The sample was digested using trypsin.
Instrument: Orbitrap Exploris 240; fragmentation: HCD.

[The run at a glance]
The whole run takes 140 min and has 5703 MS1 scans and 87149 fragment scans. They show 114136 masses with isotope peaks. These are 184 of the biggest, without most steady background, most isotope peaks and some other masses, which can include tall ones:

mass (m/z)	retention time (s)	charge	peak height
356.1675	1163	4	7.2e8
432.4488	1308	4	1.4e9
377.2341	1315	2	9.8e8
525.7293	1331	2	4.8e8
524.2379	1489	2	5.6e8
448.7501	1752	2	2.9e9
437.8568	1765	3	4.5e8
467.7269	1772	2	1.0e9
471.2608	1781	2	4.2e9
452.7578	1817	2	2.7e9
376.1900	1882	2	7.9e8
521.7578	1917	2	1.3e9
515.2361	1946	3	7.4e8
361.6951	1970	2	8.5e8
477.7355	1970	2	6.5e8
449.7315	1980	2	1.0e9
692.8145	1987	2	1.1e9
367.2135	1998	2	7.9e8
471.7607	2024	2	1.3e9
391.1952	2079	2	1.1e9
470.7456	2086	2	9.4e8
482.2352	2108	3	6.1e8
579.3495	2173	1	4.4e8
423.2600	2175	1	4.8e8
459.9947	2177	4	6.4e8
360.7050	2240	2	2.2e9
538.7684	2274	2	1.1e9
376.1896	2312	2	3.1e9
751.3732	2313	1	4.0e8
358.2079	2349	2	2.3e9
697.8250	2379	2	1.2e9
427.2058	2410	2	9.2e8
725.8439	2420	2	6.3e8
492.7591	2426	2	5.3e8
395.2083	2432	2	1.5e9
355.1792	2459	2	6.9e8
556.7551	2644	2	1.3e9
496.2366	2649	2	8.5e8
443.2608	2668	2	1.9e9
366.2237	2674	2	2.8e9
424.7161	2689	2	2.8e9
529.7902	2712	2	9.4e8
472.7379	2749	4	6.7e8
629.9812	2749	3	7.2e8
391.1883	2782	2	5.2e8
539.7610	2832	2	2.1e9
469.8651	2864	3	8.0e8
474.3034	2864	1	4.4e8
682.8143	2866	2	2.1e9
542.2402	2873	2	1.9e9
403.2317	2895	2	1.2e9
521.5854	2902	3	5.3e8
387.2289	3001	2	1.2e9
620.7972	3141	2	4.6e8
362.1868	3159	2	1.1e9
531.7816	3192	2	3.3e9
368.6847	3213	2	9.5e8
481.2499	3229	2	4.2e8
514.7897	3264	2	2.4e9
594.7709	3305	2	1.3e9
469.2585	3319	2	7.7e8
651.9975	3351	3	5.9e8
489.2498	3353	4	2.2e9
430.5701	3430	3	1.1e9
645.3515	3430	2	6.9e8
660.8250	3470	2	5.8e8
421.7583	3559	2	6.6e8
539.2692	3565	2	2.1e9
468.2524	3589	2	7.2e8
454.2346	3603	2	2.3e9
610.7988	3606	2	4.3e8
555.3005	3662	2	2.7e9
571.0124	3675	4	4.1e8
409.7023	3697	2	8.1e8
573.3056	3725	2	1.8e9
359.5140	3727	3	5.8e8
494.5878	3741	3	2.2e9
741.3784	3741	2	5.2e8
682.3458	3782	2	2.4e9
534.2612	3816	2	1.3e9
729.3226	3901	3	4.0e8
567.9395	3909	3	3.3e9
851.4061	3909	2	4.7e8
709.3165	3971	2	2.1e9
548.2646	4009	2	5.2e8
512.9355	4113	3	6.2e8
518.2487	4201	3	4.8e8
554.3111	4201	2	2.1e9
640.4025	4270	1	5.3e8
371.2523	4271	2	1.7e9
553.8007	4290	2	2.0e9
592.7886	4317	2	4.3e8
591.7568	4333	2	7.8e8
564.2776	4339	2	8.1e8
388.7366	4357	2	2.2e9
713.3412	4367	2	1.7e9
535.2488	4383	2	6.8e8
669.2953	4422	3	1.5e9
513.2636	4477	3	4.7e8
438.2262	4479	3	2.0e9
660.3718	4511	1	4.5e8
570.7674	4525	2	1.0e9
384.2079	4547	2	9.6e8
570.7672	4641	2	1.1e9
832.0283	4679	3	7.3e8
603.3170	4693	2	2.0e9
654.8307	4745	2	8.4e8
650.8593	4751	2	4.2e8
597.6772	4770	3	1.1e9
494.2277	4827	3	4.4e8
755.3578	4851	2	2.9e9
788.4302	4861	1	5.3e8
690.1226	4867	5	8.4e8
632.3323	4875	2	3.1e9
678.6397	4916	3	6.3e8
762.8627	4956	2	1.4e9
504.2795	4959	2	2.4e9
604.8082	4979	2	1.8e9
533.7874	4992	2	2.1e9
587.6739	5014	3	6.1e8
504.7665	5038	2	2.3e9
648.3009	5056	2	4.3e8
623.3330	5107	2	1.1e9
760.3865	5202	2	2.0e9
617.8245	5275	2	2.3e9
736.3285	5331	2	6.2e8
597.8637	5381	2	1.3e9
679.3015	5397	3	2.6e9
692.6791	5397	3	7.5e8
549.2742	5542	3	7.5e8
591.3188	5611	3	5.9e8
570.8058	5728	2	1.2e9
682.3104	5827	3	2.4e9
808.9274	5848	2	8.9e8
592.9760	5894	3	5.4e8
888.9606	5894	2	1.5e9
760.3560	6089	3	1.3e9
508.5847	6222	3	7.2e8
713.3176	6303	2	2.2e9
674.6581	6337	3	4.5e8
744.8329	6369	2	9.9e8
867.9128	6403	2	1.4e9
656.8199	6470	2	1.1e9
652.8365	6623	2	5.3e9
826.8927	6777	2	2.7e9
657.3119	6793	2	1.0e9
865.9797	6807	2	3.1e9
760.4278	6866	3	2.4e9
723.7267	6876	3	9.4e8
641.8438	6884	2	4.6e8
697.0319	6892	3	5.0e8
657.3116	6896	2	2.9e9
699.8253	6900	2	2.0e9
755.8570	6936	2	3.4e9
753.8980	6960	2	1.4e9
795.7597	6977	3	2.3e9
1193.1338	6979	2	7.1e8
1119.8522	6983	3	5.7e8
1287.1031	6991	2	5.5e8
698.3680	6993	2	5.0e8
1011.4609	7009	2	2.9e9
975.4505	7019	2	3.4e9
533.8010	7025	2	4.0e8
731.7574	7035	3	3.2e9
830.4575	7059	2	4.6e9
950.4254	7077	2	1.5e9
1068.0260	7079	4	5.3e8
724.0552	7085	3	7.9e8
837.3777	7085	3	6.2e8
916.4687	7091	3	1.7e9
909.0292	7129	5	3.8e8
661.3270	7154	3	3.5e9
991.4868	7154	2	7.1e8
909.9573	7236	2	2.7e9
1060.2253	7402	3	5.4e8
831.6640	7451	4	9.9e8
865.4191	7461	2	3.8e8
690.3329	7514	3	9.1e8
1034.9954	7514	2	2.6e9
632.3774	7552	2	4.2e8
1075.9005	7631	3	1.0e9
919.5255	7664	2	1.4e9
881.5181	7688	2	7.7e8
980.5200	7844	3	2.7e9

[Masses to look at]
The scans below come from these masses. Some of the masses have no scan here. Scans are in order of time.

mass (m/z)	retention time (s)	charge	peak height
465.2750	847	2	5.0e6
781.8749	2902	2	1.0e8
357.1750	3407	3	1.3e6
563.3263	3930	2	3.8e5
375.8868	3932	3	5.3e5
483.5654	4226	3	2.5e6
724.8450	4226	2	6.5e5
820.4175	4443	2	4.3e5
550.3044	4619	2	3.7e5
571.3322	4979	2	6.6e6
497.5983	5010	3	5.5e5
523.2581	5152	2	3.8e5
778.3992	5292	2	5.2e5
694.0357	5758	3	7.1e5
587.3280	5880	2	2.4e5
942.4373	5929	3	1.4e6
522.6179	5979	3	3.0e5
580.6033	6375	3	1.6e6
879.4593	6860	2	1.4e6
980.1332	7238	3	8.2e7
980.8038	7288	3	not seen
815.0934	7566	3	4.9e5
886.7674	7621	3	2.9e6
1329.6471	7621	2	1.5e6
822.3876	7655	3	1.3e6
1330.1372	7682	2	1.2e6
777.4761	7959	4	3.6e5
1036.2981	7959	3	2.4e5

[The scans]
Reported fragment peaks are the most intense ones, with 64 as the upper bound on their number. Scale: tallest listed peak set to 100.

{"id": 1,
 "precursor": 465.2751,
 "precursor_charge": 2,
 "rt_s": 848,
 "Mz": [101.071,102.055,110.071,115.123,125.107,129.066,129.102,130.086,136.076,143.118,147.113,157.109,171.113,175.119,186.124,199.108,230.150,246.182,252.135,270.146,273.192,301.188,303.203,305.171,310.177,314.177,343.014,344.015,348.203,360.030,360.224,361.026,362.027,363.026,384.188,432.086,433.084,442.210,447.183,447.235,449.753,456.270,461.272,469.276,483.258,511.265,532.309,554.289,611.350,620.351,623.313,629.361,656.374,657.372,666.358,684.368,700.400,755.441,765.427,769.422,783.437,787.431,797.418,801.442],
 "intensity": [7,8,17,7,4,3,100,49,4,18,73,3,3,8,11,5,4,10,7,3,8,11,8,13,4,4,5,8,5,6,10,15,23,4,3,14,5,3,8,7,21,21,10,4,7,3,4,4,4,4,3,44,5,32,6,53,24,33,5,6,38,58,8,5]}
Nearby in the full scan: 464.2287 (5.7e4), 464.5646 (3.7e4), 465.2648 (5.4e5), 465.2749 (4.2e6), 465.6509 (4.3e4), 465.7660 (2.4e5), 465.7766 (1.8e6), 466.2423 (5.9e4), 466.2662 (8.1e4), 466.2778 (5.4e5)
Assigned peaks: 129.102 (y1-H2O), 147.113 (y1), 130.086 (y1-NH3), 629.361 (y6), 783.437 (b8), 755.441 (a8), 700.400 (y7), 456.270 (prec-H2O²⁺), 301.188 (b3), 461.272 (y4), 273.192 (a3), 483.258 (int(PADKA)), 252.135 (int(TAP-H2O)), 801.442 (y8), 765.427 (b8-H2O), 230.150 (b2), 611.350 (y6-H2O), 469.276 (b5), 532.309 (y5), 270.146 (int(TAP))
Matches:
#1 KTAPADKAK (confidence 98%)

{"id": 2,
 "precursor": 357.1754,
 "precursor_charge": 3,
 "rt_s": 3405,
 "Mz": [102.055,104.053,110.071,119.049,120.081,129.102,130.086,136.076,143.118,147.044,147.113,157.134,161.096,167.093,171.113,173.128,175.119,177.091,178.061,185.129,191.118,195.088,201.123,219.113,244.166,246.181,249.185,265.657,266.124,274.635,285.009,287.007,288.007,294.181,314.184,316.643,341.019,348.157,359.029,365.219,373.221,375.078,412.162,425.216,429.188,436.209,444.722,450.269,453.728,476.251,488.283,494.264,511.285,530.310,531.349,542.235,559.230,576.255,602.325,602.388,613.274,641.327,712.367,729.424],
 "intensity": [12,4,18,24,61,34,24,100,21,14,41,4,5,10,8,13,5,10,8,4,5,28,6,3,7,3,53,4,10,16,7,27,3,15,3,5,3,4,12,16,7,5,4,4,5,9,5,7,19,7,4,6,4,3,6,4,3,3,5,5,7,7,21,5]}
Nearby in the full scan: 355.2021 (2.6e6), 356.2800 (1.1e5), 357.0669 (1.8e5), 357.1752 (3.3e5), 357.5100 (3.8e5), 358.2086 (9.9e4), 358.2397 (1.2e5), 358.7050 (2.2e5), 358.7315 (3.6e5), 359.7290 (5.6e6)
Assigned peaks: 136.076 (imm(Y)), 120.081 (imm(F)), 147.113 (y1), 129.102 (y1-H2O), 195.088 (int(GH)), 130.086 (y1-NH3), 712.367 (y6), 453.728 (y8²⁺), 110.071 (imm(H)), 365.219 (y3), 294.181 (y2), 102.055 (imm(E)), 266.124 (int(GHA)), 167.093 (int(GH-CO)), 641.327 (y5), 476.251 (y4-H2O), 494.264 (y4), 429.188 (b4), 444.722 (y8-H2O²⁺), 191.118 (int(AF-CO)), 348.157 (int(AFE)), 425.216 (y7²⁺), 219.113 (int(AF)), 576.255 (b5)
Matches:
#1 YGHAFEAFK (confidence 99%)

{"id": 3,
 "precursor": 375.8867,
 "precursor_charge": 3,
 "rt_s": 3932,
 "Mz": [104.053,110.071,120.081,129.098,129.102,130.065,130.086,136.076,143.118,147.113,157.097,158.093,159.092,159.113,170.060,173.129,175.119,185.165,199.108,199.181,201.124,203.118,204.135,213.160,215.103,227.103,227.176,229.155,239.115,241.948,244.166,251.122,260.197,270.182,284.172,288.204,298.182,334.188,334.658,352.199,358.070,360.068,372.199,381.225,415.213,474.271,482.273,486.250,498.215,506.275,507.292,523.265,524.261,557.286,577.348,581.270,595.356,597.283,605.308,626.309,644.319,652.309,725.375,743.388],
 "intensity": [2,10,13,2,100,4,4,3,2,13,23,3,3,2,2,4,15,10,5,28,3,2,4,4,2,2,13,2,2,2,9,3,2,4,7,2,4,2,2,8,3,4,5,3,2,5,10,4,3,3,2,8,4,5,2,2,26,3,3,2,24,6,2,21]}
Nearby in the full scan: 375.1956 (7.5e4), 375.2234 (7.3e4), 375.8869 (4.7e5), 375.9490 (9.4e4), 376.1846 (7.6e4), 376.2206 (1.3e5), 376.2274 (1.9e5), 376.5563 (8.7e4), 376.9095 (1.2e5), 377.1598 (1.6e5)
Assigned peaks: 129.102 (a2), 199.181 (int(LI-CO)), 644.319 (y6), 157.097 (b2), 743.388 (y7), 227.176 (int(LI)), 147.113 (y1), 185.165 (int(VL-CO)), 110.071 (imm(H)), 284.172 (y2), 557.286 (y5), 372.199 (y7²⁺), 130.086 (y1-NH3), 486.250 (y4), 213.160 (int(VL)), 270.182 (b3), 104.053 (imm(M)), 415.213 (y3), 725.375 (y7-H2O), 626.309 (y6-H2O)
Matches:
#1 GVLIVSAAMHK (confidence 99%)

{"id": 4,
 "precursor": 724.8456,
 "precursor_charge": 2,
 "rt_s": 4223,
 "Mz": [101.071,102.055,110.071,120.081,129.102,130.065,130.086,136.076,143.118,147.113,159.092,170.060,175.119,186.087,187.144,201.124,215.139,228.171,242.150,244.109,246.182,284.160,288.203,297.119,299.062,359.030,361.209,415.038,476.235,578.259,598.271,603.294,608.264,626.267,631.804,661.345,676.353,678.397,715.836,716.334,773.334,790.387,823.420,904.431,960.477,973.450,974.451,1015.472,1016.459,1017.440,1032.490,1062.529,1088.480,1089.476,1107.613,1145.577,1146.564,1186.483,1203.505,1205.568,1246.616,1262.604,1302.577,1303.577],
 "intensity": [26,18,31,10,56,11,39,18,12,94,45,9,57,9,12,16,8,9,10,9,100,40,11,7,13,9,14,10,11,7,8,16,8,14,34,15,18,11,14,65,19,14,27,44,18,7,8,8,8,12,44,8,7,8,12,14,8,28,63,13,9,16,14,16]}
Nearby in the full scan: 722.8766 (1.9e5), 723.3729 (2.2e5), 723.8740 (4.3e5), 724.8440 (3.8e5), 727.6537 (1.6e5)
Assigned peaks: 147.113 (y1), 716.334 (prec-NH3²⁺), 129.102 (y1-H2O), 159.092 (imm(W)), 130.086 (y1-NH3), 631.804 (y12²⁺), 110.071 (imm(H)), 823.420 (y7), 773.334 (b7), 676.353 (y6), 960.477 (y8), 102.055 (imm(E)), 1303.577 (b12+i), 1262.604 (y12), 603.294 (y11²⁺), 201.124 (y2-NH3), 626.267 (b6), 1302.577 (b12), 715.836 (prec-H2O²⁺), 1205.568 (y11), 476.235 (y4), 120.081 (imm(F)), 244.109 (b2), 608.264 (b6-H2O), 974.451 (b9+i), 598.271 (a6), 973.450 (b9)
Matches:
#1 WGGSTHFTVEEAK (confidence 99%)

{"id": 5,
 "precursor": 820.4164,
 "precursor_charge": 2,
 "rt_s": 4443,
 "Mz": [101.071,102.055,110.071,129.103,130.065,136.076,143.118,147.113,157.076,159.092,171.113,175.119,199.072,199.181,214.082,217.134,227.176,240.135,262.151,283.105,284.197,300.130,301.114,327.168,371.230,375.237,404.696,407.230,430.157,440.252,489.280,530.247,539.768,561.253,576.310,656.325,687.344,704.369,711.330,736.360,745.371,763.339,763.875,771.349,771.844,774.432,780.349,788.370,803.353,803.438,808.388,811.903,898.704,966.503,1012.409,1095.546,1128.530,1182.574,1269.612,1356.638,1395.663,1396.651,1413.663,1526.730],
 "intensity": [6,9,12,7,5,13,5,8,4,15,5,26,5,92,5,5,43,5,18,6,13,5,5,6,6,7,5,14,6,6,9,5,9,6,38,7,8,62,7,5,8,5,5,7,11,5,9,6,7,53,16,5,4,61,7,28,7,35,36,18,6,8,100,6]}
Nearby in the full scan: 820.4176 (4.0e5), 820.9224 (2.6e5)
Assigned peaks: 1413.663 (y13), 199.181 (a2), 704.369 (y6), 966.503 (y8), 803.438 (y7), 227.176 (b2), 576.310 (y5), 1269.612 (y11), 1182.574 (y10), 1095.546 (y9), 175.119 (y1), 1356.638 (y12), 262.151 (y2), 284.197 (b3), 136.076 (imm(Y)), 539.768 (y9-NH3²⁺), 102.055 (imm(E)), 489.280 (y4), 687.344 (y6-NH3), 375.237 (y3), 656.325 (b7-H2O), 440.252 (b5-H2O), 1395.663 (y13-H2O), 371.230 (b4), 101.071 (imm(Q)), 143.118 (int(LG-CO)), 763.875 (y14²⁺), 811.903 (prec-NH3²⁺), 171.113 (int(LG))
Matches:
#1 ILGSSSEYVQSNISR (confidence 99%)

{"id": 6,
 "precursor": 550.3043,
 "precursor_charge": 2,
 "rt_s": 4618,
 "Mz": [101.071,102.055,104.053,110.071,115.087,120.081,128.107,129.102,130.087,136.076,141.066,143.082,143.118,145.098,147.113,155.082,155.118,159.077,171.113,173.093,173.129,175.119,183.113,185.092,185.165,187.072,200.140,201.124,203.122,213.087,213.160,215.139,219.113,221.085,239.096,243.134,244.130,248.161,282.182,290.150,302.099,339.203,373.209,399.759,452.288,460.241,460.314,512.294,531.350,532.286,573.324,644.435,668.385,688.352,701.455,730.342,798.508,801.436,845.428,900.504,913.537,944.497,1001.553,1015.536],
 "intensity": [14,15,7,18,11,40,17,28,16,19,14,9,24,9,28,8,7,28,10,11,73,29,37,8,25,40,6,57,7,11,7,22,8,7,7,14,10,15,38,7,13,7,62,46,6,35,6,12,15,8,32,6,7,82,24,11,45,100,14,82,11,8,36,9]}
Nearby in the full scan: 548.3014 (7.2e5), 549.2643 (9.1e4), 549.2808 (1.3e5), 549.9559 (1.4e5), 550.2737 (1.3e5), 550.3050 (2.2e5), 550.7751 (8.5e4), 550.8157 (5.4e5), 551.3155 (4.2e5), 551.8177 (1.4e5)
Assigned peaks: 399.759 (y8²⁺), 798.508 (y8), 187.072 (b2), 159.077 (a2), 147.113 (y1), 129.102 (y1-H2O), 701.455 (y7), 130.087 (y1-NH3), 531.350 (y5), 102.055 (imm(E)), 248.161 (y2), 302.099 (b3), 913.537 (y9), 339.203 (int(PGLA)), 644.435 (y6), 460.314 (y4), 452.288 (int(PGLAL))
Matches:
#1 GEDPGLALVTK (confidence 99%)

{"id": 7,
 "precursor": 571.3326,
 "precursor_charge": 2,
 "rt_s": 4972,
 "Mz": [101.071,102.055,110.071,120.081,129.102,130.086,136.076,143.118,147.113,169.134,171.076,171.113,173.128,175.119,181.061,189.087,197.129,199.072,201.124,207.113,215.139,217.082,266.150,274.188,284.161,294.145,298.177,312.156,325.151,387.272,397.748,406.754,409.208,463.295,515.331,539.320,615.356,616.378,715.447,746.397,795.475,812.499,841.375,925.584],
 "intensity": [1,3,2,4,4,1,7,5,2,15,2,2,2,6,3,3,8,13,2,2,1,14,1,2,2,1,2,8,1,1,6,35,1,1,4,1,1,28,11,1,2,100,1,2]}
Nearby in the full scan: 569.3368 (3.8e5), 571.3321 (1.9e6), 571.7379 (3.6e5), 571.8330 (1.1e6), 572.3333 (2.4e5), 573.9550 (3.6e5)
Assigned peaks: 812.499 (y7), 406.754 (y7²⁺), 616.378 (y5), 169.134 (int(PV-CO)), 217.082 (b2), 199.072 (b2-H2O), 715.447 (y6), 197.129 (int(PV)), 312.156 (b3-H2O), 397.748 (y7-H2O²⁺), 175.119 (y1), 515.331 (y4), 102.055 (a1), 189.087 (a2), 274.188 (y2), 173.128 (int(SI-CO)), 298.177 (int(SIP)), 925.584 (y8), 201.124 (int(SI)), 795.475 (y7-NH3), 387.272 (y3), 463.295 (y8²⁺), 409.208 (b4-H2O), 101.071 (imm(Q)), 539.320 (int(PVTQL))
Matches:
#1 ESIPVTQLVR (confidence 99%)

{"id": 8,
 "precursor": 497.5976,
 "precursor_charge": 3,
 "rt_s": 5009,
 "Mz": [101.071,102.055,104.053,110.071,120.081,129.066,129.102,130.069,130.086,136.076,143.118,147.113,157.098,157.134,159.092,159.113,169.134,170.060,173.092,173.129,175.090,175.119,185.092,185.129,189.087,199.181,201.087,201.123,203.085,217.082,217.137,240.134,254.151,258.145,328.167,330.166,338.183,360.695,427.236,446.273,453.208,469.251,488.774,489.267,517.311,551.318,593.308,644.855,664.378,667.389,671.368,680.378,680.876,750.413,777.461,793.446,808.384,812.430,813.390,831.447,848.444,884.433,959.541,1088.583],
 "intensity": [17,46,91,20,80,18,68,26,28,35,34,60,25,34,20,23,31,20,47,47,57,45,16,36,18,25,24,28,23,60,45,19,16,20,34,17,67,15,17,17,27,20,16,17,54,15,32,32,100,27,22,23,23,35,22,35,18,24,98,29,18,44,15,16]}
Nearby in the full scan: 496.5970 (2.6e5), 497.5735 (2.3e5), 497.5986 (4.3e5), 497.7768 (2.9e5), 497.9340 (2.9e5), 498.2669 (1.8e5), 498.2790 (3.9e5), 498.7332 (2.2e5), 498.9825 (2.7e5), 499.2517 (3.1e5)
Assigned peaks: 104.053 (imm(M)), 129.102 (y1-H2O), 147.113 (y1), 175.090 (a2), 102.055 (imm(E)), 644.855 (y11²⁺), 831.447 (y7), 130.086 (y1-NH3), 130.069 (y2-NH3²⁺), 680.876 (y12²⁺+i), 203.085 (b2), 680.378 (y12²⁺), 671.368 (y12-H2O²⁺), 258.145 (y2-H2O), 330.166 (int(TVE)), 1088.583 (y9), 959.541 (y8)
Matches:
#1 MATVEKAEELLEK (confidence 99%)

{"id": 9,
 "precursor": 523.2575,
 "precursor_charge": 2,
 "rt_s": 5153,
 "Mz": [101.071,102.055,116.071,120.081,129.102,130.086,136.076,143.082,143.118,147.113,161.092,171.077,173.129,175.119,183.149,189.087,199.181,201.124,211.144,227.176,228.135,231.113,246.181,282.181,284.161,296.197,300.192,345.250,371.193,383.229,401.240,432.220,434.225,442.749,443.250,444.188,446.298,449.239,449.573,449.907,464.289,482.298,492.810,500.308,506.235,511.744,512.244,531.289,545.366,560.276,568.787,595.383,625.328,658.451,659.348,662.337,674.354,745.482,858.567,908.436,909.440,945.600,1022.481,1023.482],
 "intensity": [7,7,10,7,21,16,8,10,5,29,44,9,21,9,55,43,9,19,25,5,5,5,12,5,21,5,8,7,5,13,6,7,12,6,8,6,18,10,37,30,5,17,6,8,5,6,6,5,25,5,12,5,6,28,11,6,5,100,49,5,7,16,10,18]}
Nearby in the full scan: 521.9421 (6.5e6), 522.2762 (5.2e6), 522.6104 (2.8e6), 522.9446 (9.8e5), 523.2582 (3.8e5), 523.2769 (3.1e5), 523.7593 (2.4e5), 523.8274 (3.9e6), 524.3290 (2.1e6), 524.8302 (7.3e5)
Assigned peaks: 659.348 (y7), 175.119 (y1), 432.220 (y4), 120.081 (imm(F)), 101.071 (imm(Q)), 444.188 (b4), 531.289 (y5), 231.113 (a2)
Matches:
#1 [Gln->pyro-Glu]-QFQGAVDAAR (confidence 90%)

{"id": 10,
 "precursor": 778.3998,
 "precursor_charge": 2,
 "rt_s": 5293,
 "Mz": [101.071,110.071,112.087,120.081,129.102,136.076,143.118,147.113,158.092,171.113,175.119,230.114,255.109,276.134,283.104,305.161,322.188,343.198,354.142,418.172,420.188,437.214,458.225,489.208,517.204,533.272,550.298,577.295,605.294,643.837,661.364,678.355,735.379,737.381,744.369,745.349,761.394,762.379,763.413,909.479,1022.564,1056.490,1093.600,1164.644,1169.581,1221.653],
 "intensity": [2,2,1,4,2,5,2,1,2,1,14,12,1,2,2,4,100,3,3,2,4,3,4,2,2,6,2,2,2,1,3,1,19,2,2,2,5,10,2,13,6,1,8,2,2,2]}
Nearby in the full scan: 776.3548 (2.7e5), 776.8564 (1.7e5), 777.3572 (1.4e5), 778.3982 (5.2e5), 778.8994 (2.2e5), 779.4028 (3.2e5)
Assigned peaks: 175.119 (y1), 909.479 (y9), 1093.600 (y11), 1022.564 (y10), 136.076 (imm(Y)), 120.081 (imm(F)), 661.364 (y7), 158.092 (y1-NH3), 1164.644 (y12), 517.204 (b6-NH3), 1221.653 (y13), 112.087 (imm(R-NH3))
Matches:
#1 YGNGAAIFTTSGVAAR (confidence 90%)

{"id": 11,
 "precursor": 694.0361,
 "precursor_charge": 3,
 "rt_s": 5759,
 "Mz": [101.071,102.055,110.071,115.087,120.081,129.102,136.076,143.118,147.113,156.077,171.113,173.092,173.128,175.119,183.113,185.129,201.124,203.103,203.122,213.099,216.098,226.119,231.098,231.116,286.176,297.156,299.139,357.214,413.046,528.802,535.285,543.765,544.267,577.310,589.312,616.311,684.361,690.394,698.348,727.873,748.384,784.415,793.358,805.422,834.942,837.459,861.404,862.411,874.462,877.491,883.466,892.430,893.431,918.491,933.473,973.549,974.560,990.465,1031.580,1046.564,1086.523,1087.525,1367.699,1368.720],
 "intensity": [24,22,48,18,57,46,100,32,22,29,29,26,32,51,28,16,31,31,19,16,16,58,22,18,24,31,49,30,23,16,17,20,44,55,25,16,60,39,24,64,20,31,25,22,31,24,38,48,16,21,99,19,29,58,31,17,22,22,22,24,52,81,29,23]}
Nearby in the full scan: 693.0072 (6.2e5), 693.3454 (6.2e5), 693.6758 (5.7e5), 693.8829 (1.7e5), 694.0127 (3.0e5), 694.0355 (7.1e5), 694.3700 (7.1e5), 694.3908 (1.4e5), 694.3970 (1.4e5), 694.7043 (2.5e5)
Assigned peaks: 883.466 (y16²⁺), 727.873 (y13²⁺), 684.361 (y12²⁺), 120.081 (imm(F)), 577.310 (y5), 175.119 (y1), 110.071 (imm(H)), 690.394 (y6), 173.128 (a2), 784.415 (y14²⁺), 933.473 (y8), 297.156 (b3-H2O), 834.942 (y15²⁺), 201.124 (b2), 1367.699 (y12), 183.113 (b2-H2O), 589.312 (y16³⁺), 101.071 (imm(Q)), 1046.564 (y9), 805.422 (y7), 874.462 (y16-H2O²⁺)
Matches:
#1 VTNPTLSPSHLQDLPGFTR (confidence 99%)

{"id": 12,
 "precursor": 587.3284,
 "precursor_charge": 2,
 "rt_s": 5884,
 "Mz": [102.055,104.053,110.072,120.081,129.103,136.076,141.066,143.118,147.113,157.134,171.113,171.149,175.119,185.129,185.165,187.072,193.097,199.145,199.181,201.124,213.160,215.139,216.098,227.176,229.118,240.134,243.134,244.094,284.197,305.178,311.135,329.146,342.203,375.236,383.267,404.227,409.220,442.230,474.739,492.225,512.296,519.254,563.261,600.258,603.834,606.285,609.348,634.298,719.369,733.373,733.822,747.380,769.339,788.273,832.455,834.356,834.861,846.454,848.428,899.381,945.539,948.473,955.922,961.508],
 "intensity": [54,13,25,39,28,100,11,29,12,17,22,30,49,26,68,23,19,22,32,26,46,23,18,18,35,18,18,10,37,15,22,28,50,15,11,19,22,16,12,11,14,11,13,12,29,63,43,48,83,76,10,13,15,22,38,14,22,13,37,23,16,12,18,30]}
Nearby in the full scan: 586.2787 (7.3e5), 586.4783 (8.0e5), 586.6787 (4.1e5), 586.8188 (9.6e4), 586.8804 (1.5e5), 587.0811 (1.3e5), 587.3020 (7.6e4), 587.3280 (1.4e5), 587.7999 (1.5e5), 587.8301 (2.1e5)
Assigned peaks: 719.369 (y7), 606.285 (y6), 342.203 (b3), 175.119 (y1), 832.455 (y8), 229.118 (b2), 201.124 (a2), 404.227 (y4), 945.539 (y9), 519.254 (y5)
Matches:
#1 LDLLLSDAASR (confidence 99%)

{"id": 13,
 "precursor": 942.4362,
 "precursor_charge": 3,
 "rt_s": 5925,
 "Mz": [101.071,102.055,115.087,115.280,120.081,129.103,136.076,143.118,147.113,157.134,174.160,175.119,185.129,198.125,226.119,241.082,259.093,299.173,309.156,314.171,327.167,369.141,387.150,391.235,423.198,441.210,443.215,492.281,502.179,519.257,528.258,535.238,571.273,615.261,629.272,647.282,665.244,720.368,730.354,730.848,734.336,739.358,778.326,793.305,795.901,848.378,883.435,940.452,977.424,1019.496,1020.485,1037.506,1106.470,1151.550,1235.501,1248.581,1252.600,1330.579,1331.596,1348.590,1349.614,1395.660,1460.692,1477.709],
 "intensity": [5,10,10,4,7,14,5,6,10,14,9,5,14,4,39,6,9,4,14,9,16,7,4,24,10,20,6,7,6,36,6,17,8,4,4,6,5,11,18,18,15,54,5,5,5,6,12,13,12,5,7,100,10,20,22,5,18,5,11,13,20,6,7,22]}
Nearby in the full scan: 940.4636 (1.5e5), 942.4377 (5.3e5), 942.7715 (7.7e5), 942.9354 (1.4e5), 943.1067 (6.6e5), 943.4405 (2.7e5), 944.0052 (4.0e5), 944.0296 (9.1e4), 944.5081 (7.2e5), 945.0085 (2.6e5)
Assigned peaks: nothing assigned
Matches: unassigned

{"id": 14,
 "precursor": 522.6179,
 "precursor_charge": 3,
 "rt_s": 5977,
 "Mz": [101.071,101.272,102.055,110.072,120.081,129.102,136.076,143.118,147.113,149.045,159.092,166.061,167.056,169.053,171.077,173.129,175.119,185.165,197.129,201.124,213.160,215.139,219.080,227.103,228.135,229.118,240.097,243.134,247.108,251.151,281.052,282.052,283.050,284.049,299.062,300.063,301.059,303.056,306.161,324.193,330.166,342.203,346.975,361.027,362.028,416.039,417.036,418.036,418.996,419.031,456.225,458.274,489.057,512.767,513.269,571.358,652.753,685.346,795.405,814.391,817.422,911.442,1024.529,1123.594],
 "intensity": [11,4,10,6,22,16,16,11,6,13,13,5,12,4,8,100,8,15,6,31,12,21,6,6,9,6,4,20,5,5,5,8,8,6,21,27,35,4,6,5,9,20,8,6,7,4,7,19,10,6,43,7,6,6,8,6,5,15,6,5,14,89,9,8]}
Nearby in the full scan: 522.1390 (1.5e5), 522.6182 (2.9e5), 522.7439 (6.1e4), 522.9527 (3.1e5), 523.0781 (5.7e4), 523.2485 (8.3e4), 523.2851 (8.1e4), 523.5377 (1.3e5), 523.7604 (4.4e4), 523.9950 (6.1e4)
Assigned peaks: 173.129 (a2), 911.442 (y7), 456.225 (y7²⁺), 201.124 (b2), 342.203 (int(VEI)), 685.346 (y5), 102.055 (imm(E)), 1024.529 (y8), 330.166 (b3), 175.119 (y1), 1123.594 (y9), 110.072 (imm(H)), 306.161 (y2), 512.767 (y8²⁺), 814.391 (y6), 324.193 (int(VEI-H2O))
Matches:
#1 TVEIVIPELHEMR (confidence 99%)

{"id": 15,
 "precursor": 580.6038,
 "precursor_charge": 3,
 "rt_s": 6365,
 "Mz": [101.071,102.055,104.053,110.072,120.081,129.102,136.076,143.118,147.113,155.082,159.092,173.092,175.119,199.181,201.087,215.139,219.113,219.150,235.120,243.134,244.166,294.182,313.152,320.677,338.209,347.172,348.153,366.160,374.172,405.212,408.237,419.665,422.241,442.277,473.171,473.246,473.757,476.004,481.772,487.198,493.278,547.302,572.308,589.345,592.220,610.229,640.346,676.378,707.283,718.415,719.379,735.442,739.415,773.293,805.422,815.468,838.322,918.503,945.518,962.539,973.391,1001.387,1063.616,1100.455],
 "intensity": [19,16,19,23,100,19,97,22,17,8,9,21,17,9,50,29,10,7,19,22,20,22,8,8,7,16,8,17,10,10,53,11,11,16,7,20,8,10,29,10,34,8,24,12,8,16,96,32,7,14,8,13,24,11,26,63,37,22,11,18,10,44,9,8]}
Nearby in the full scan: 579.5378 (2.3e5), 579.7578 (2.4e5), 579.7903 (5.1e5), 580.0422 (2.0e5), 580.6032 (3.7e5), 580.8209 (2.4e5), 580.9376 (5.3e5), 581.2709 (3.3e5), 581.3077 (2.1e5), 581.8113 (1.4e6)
Assigned peaks: 120.081 (imm(F)), 136.076 (imm(Y)), 640.346 (y5), 1001.387 (b8), 838.322 (b7), 493.278 (y4), 739.415 (y6), 110.072 (imm(H)), 294.182 (y2), 101.071 (imm(Q)), 104.053 (imm(M)), 129.102 (y1-H2O), 147.113 (y1), 102.055 (imm(E)), 347.172 (int(FAQ)), 419.665 (b7²⁺), 422.241 (y3), 973.391 (a8), 219.113 (int(FA)), 405.212 (y3-NH3), 1100.455 (b9), 320.677 (y5²⁺)
Matches:
#1 SHHTMEDYVFAQFK (confidence 90%)

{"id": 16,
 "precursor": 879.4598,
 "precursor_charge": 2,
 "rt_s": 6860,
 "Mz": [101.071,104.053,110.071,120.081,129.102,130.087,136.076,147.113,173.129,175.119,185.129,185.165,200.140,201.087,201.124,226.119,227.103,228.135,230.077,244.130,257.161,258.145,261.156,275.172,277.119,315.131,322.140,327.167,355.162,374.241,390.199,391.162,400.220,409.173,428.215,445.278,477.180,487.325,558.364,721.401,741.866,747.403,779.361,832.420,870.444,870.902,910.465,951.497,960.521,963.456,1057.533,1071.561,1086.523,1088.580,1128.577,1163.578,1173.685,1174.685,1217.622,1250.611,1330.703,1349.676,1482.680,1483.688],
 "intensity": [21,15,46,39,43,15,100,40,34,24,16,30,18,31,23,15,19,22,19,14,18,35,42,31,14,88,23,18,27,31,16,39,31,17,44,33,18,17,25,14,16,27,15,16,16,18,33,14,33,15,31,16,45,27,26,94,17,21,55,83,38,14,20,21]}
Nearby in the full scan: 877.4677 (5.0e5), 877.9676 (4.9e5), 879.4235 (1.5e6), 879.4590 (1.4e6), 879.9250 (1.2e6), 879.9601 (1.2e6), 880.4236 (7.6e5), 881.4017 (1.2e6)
Assigned peaks: 315.131 (b3), 1217.622 (y11), 428.215 (b4), 129.102 (y1-H2O), 261.156 (y2), 147.113 (y1), 1330.703 (y12), 445.278 (y4), 960.521 (y9), 400.220 (a4), 374.241 (y3), 201.087 (b2), 1088.580 (y10), 558.364 (y5), 101.071 (imm(Q)), 1071.561 (y10-NH3), 130.087 (y1-NH3), 104.053 (imm(M)), 244.130 (y2-NH3)
Matches:
#1 AENLLEQGDMVLAINK (confidence 99%)

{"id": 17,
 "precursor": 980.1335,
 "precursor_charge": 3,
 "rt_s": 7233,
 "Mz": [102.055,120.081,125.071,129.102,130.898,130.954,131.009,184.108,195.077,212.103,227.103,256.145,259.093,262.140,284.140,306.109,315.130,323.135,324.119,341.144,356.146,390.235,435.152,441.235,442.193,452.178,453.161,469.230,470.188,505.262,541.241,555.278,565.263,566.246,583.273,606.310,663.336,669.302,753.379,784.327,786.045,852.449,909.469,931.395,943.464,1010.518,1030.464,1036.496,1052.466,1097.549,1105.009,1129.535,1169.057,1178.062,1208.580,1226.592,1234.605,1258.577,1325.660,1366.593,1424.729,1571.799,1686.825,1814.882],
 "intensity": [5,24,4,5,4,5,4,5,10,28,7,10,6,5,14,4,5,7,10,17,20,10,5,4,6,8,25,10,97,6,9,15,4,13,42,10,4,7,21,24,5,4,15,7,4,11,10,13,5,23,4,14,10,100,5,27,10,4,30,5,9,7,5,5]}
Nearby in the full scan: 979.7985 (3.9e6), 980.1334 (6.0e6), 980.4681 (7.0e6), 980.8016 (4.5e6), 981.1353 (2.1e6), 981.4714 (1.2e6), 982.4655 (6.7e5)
Assigned peaks: 1325.660 (y12), 212.103 (b2), 1226.592 (y11), 120.081 (imm(F)), 1097.549 (y10), 753.379 (y6), 341.144 (b3), 909.469 (y8), 1010.518 (y9), 606.310 (y5), 390.235 (y3), 195.077 (b2-NH3), 324.119 (b3-NH3), 1424.729 (y13), 1571.799 (y14), 323.135 (b3-H2O), 505.262 (y4), 184.108 (a2), 129.102 (y1-H2O), 315.130 (int(AGAD)), 1366.593 (b13), 262.140 (y2), 102.055 (imm(E)), 1208.580 (y11-H2O), 1814.882 (y17), 1052.466 (b9), 1686.825 (y15), 663.336 (y12²⁺), 852.449 (y7), 943.464 (y18²⁺)
Matches:
#1 NPEDIPWAEAGADFVVESTGVFTDKDK with an M+1 precursor (confidence 98%)

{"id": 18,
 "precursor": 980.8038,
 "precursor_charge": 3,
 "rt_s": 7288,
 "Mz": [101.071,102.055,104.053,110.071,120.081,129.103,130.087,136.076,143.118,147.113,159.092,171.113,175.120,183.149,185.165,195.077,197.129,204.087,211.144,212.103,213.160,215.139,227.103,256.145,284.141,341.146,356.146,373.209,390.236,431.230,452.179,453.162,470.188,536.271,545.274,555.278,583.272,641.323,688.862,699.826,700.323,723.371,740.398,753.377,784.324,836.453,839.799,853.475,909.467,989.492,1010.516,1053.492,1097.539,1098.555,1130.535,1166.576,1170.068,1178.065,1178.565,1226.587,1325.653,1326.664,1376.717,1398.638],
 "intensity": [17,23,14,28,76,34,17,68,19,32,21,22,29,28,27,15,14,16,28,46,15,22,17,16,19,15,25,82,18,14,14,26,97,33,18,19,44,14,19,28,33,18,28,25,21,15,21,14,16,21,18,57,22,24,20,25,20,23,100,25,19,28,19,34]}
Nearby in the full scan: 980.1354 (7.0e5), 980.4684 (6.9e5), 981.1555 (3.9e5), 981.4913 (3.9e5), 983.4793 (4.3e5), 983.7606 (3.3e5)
Assigned peaks: 373.209 (y3-NH3), 120.081 (imm(F)), 212.103 (b2), 129.103 (y1-H2O), 147.113 (y1), 1326.664 (y12+i), 1226.587 (y11), 753.377 (y6), 102.055 (imm(E)), 1097.539 (y10), 159.092 (imm(W)), 1325.653 (y12), 1010.516 (y9), 390.236 (y3), 130.087 (y1-NH3), 909.467 (y8), 341.146 (b3), 195.077 (b2-NH3)
Matches:
#1 NPEDIPWAEAGADFVVESTGVFTDKDK with an M+3 precursor (confidence 90%)

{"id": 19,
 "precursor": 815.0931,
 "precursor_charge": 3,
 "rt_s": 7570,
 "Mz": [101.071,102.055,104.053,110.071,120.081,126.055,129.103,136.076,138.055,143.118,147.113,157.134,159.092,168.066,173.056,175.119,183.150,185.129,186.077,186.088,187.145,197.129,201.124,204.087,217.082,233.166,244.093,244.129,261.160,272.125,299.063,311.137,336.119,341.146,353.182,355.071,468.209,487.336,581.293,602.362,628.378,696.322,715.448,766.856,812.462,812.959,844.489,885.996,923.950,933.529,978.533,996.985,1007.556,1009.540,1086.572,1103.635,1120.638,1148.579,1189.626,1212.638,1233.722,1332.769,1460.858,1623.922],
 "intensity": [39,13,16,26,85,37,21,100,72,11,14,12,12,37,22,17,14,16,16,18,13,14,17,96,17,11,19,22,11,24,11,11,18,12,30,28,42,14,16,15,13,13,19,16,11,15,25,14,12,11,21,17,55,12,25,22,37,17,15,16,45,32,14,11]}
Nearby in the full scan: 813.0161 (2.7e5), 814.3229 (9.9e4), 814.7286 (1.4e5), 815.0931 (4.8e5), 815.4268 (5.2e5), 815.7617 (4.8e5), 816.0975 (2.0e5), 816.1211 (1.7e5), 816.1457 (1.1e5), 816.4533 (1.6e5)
Assigned peaks: 136.076 (imm(Y)), 120.081 (imm(F)), 1007.556 (y8), 1233.722 (y10), 101.071 (imm(Q)), 1120.638 (y9), 844.489 (y7), 1086.572 (y18²⁺), 272.125 (b3), 173.056 (b2), 244.129 (a3), 978.533 (y16²⁺), 129.103 (y1-H2O), 715.448 (y6), 186.088 (int(GQ)), 217.082 (int(SE)), 185.129 (int(AI)), 812.959 (y13²⁺+i), 602.362 (y5), 885.996 (y14²⁺), 147.113 (y1), 487.336 (y4), 1460.858 (y12), 102.055 (imm(E)), 157.134 (int(AI-CO)), 341.146 (b4-H2O), 812.462 (y13²⁺), 311.137 (int(FY)), 1623.922 (y13)
Matches:
#1 DGVSEGQFYQVLLYELDAIRK (confidence 99%)

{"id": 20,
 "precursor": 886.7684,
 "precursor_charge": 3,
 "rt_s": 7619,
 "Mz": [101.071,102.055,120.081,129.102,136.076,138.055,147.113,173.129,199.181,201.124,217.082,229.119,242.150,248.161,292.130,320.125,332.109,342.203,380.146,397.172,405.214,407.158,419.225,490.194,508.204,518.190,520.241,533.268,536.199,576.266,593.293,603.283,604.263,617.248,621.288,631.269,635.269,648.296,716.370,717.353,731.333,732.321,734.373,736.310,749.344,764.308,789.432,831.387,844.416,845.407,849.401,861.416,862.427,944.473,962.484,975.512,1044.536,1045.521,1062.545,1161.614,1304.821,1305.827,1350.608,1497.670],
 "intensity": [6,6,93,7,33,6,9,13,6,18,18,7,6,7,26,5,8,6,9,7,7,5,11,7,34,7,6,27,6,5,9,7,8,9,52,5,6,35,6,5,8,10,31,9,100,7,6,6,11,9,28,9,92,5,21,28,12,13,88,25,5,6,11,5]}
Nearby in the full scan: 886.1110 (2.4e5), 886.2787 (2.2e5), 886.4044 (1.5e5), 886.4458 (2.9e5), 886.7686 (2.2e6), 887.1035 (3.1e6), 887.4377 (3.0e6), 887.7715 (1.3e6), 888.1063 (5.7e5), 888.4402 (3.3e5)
Assigned peaks: 749.344 (y7), 120.081 (imm(F)), 862.427 (y8), 1062.545 (y10), 621.288 (b5), 648.296 (y6), 508.204 (b4), 136.076 (imm(Y)), 734.373 (b6), 975.512 (y9), 849.401 (b7), 533.268 (y5), 292.130 (int(YQ)), 1161.614 (y11), 962.484 (b8), 201.124 (int(IS)), 217.082 (b2), 1045.521 (y10-NH3), 173.129 (int(IS-CO)), 1044.536 (y10-H2O), 419.225 (y4), 1350.608 (b12), 844.416 (y8-H2O), 732.321 (y7-NH3), 380.146 (b3), 845.407 (y8-NH3), 147.113 (y1), 593.293 (a5), 604.263 (b5-NH3), 731.333 (y7-H2O), 332.109 (int(SED)), 248.161 (y2), 603.283 (b5-H2O), 129.102 (y1-H2O), 490.194 (b4-H2O), 405.214 (int(YQL)), 229.119 (int(ID)), 831.387 (b7-H2O), 101.071 (imm(Q)), 242.150 (int(QL)), 520.241 (int(DYQL)), 102.055 (imm(E)), 342.203 (int(LID)), 407.158 (int(DYQ)), 320.125 (int(DGF)), 1497.670 (b13), 717.353 (b6-NH3), 944.473 (b8-H2O), 631.269 (y6-NH3)
Matches:
#1 TDYQLIDISEDGFVSLLTDNGNTK (confidence 99%)

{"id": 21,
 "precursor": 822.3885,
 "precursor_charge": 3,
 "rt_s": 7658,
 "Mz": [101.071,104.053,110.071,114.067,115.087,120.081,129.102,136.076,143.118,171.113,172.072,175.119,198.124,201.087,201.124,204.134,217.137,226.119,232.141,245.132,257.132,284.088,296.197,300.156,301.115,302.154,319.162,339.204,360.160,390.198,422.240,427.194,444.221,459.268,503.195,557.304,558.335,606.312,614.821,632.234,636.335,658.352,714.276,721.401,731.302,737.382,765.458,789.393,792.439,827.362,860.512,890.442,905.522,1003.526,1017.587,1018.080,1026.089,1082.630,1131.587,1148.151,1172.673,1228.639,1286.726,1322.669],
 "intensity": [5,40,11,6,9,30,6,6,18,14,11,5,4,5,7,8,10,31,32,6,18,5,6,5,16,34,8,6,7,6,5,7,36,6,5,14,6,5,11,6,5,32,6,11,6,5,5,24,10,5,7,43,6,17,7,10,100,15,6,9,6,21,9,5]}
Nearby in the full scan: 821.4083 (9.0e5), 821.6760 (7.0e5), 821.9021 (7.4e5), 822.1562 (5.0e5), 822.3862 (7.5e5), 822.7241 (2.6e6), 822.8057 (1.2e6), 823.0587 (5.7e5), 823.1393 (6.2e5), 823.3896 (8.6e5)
Assigned peaks: 890.442 (y8), 104.053 (imm(M)), 444.221 (y4), 658.352 (y6), 232.141 (y2), 226.119 (int(PQ)), 120.081 (imm(F)), 789.393 (y7), 1228.639 (y11), 1003.526 (y9), 301.115 (b3), 557.304 (y5), 172.072 (b2), 614.821 (y11²⁺), 217.137 (int(LM-CO)), 360.160 (int(LMD)), 427.194 (y4-NH3), 245.132 (int(LM)), 731.302 (b7), 632.234 (b6), 1131.587 (y10), 714.276 (b7-NH3), 339.204 (int(PQL)), 175.119 (y1), 284.088 (b3-NH3), 827.362 (b8-NH3), 201.087 (int(AE)), 101.071 (imm(Q)), 606.312 (y11-NH3²⁺), 503.195 (b5), 300.156 (int(AEV)), 198.124 (int(PQ-CO))
Matches:
#1 GNEMAEVLMDFPQLTMTLPDGR (confidence 99%)

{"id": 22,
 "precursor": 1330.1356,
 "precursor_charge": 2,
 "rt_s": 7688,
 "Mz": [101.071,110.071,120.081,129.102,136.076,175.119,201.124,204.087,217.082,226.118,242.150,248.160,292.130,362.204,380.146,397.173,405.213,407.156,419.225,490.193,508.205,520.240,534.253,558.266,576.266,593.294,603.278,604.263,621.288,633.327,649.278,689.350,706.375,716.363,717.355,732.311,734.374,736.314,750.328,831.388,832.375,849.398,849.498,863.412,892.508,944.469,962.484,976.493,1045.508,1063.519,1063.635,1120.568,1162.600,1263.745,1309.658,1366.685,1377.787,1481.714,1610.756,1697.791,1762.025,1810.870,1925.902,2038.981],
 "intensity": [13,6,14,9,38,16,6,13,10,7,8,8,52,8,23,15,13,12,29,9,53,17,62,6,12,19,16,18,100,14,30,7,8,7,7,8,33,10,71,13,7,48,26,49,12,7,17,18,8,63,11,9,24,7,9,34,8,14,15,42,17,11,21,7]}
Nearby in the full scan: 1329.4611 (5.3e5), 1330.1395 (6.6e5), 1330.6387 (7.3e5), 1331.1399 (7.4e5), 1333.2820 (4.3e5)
Compared with scan 20, this peptide measures about 0.97 Da heavier. The peaks in common include scan 20's b3, b4, b5, b6, b7, b8, y2 and y4. Moved by the same mass: scan 20's y5 to 534.253, y6 to 649.278, y7 to 750.328, y8 to 863.412, y9 to 976.493.
Assigned peaks: 621.288 (b5), 750.328 (y7), 1063.519 (y10), 534.253 (y5), 508.205 (b4), 292.130 (int(YQ)), 863.412 (y8), 849.398 (b7), 1697.791 (y16), 136.076 (imm(Y)), 1366.685 (y13), 734.374 (b6), 649.278 (y6), 419.225 (y4), 1162.600 (y11), 380.146 (b3), 1925.902 (y18), 593.294 (a5), 976.493 (y9), 604.263 (b5-NH3), 962.484 (b8), 520.240 (int(DYQL)), 603.278 (b5-H2O), 1610.756 (y15), 1481.714 (y14), 120.081 (imm(F)), 831.388 (b7-H2O), 405.213 (int(YQL)), 101.071 (imm(Q)), 407.156 (int(DYQ)), 1810.870 (y17), 217.082 (b2), 1309.658 (y12), 490.193 (b4-H2O), 129.102 (y1-H2O), 242.150 (int(QL)), 248.160 (y2), 1045.508 (y10-H2O), 362.204 (y3), 706.375 (a6), 732.311 (y7-H2O), 716.363 (b6-H2O), 944.469 (b8-H2O), 2038.981 (y19), 832.375 (b7-NH3), 201.124 (int(IS))
Matches:
#1 TDYQLIDISEDGFVSLLTDN[Deamidated]GNTK (confidence 99%)

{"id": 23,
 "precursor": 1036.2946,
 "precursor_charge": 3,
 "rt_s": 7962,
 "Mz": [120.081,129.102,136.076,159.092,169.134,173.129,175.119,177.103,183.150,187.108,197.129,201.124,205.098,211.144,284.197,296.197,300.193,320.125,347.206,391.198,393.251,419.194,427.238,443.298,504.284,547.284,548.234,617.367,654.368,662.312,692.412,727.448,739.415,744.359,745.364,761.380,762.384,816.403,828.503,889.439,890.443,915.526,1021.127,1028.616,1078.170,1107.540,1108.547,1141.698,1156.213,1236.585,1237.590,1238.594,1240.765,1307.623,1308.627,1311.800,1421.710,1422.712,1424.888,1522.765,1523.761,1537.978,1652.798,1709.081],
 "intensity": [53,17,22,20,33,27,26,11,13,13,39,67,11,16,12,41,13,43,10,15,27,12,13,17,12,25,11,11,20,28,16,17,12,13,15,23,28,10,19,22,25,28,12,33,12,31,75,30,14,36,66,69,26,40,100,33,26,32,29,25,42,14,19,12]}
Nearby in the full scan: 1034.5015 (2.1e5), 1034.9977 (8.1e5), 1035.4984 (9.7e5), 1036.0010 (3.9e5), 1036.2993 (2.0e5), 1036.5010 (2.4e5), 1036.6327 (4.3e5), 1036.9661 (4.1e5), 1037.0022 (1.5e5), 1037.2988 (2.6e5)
Assigned peaks: 201.124 (b2), 296.197 (int(VPV)), 1028.616 (y10), 1311.800 (y13), 1141.698 (y11), 1424.888 (y14), 915.526 (y9), 173.129 (a2), 1240.765 (y12), 136.076 (imm(Y)), 828.503 (y8), 727.448 (y7), 129.102 (y1-H2O), 443.298 (y4), 391.198 (int(GIYG)), 1537.978 (y15), 427.238 (int(PVVM)), 300.193 (b3), 284.197 (int(LGI)), 1021.127 (y20²⁺)
Matches:
#1 SIVPVVMAGVLGIYGLIIAVIISTGINPKAK (confidence 90%)

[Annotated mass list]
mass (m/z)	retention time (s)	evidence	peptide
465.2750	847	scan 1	KTAPADKAK
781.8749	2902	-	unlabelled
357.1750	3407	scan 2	YGHAFEAFK
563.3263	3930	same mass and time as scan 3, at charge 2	GVLIVSAAMHK
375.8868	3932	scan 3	GVLIVSAAMHK
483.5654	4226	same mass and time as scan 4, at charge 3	WGGSTHFTVEEAK
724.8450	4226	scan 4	WGGSTHFTVEEAK
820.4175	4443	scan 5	ILGSSSEYVQSNISR
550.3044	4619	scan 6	GEDPGLALVTK
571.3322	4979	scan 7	ESIPVTQLVR
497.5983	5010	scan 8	MATVEKAEELLEK
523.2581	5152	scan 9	[Gln->pyro-Glu]-QFQGAVDAAR
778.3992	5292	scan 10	YGNGAAIFTTSGVAAR
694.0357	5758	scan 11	VTNPTLSPSHLQDLPGFTR
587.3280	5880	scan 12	LDLLLSDAASR
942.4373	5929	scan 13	unlabelled
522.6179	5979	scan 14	TVEIVIPELHEMR
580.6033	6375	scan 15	SHHTMEDYVFAQFK
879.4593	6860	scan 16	AENLLEQGDMVLAINK
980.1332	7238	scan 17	NPEDIPWAEAGADFVVESTGVFTDKDK with an M+1 precursor
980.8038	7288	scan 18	NPEDIPWAEAGADFVVESTGVFTDKDK with an M+3 precursor
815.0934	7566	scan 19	DGVSEGQFYQVLLYELDAIRK
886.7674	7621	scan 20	TDYQLIDISEDGFVSLLTDNGNTK
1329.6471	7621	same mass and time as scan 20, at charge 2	TDYQLIDISEDGFVSLLTDNGNTK
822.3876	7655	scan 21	GNEMAEVLMDFPQLTMTLPDGR
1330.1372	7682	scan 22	TDYQLIDISEDGFVSLLTDN[Deamidated]GNTK
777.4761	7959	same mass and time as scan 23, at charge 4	SIVPVVMAGVLGIYGLIIAVIISTGINPKAK
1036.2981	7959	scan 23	SIVPVVMAGVLGIYGLIIAVIISTGINPKAK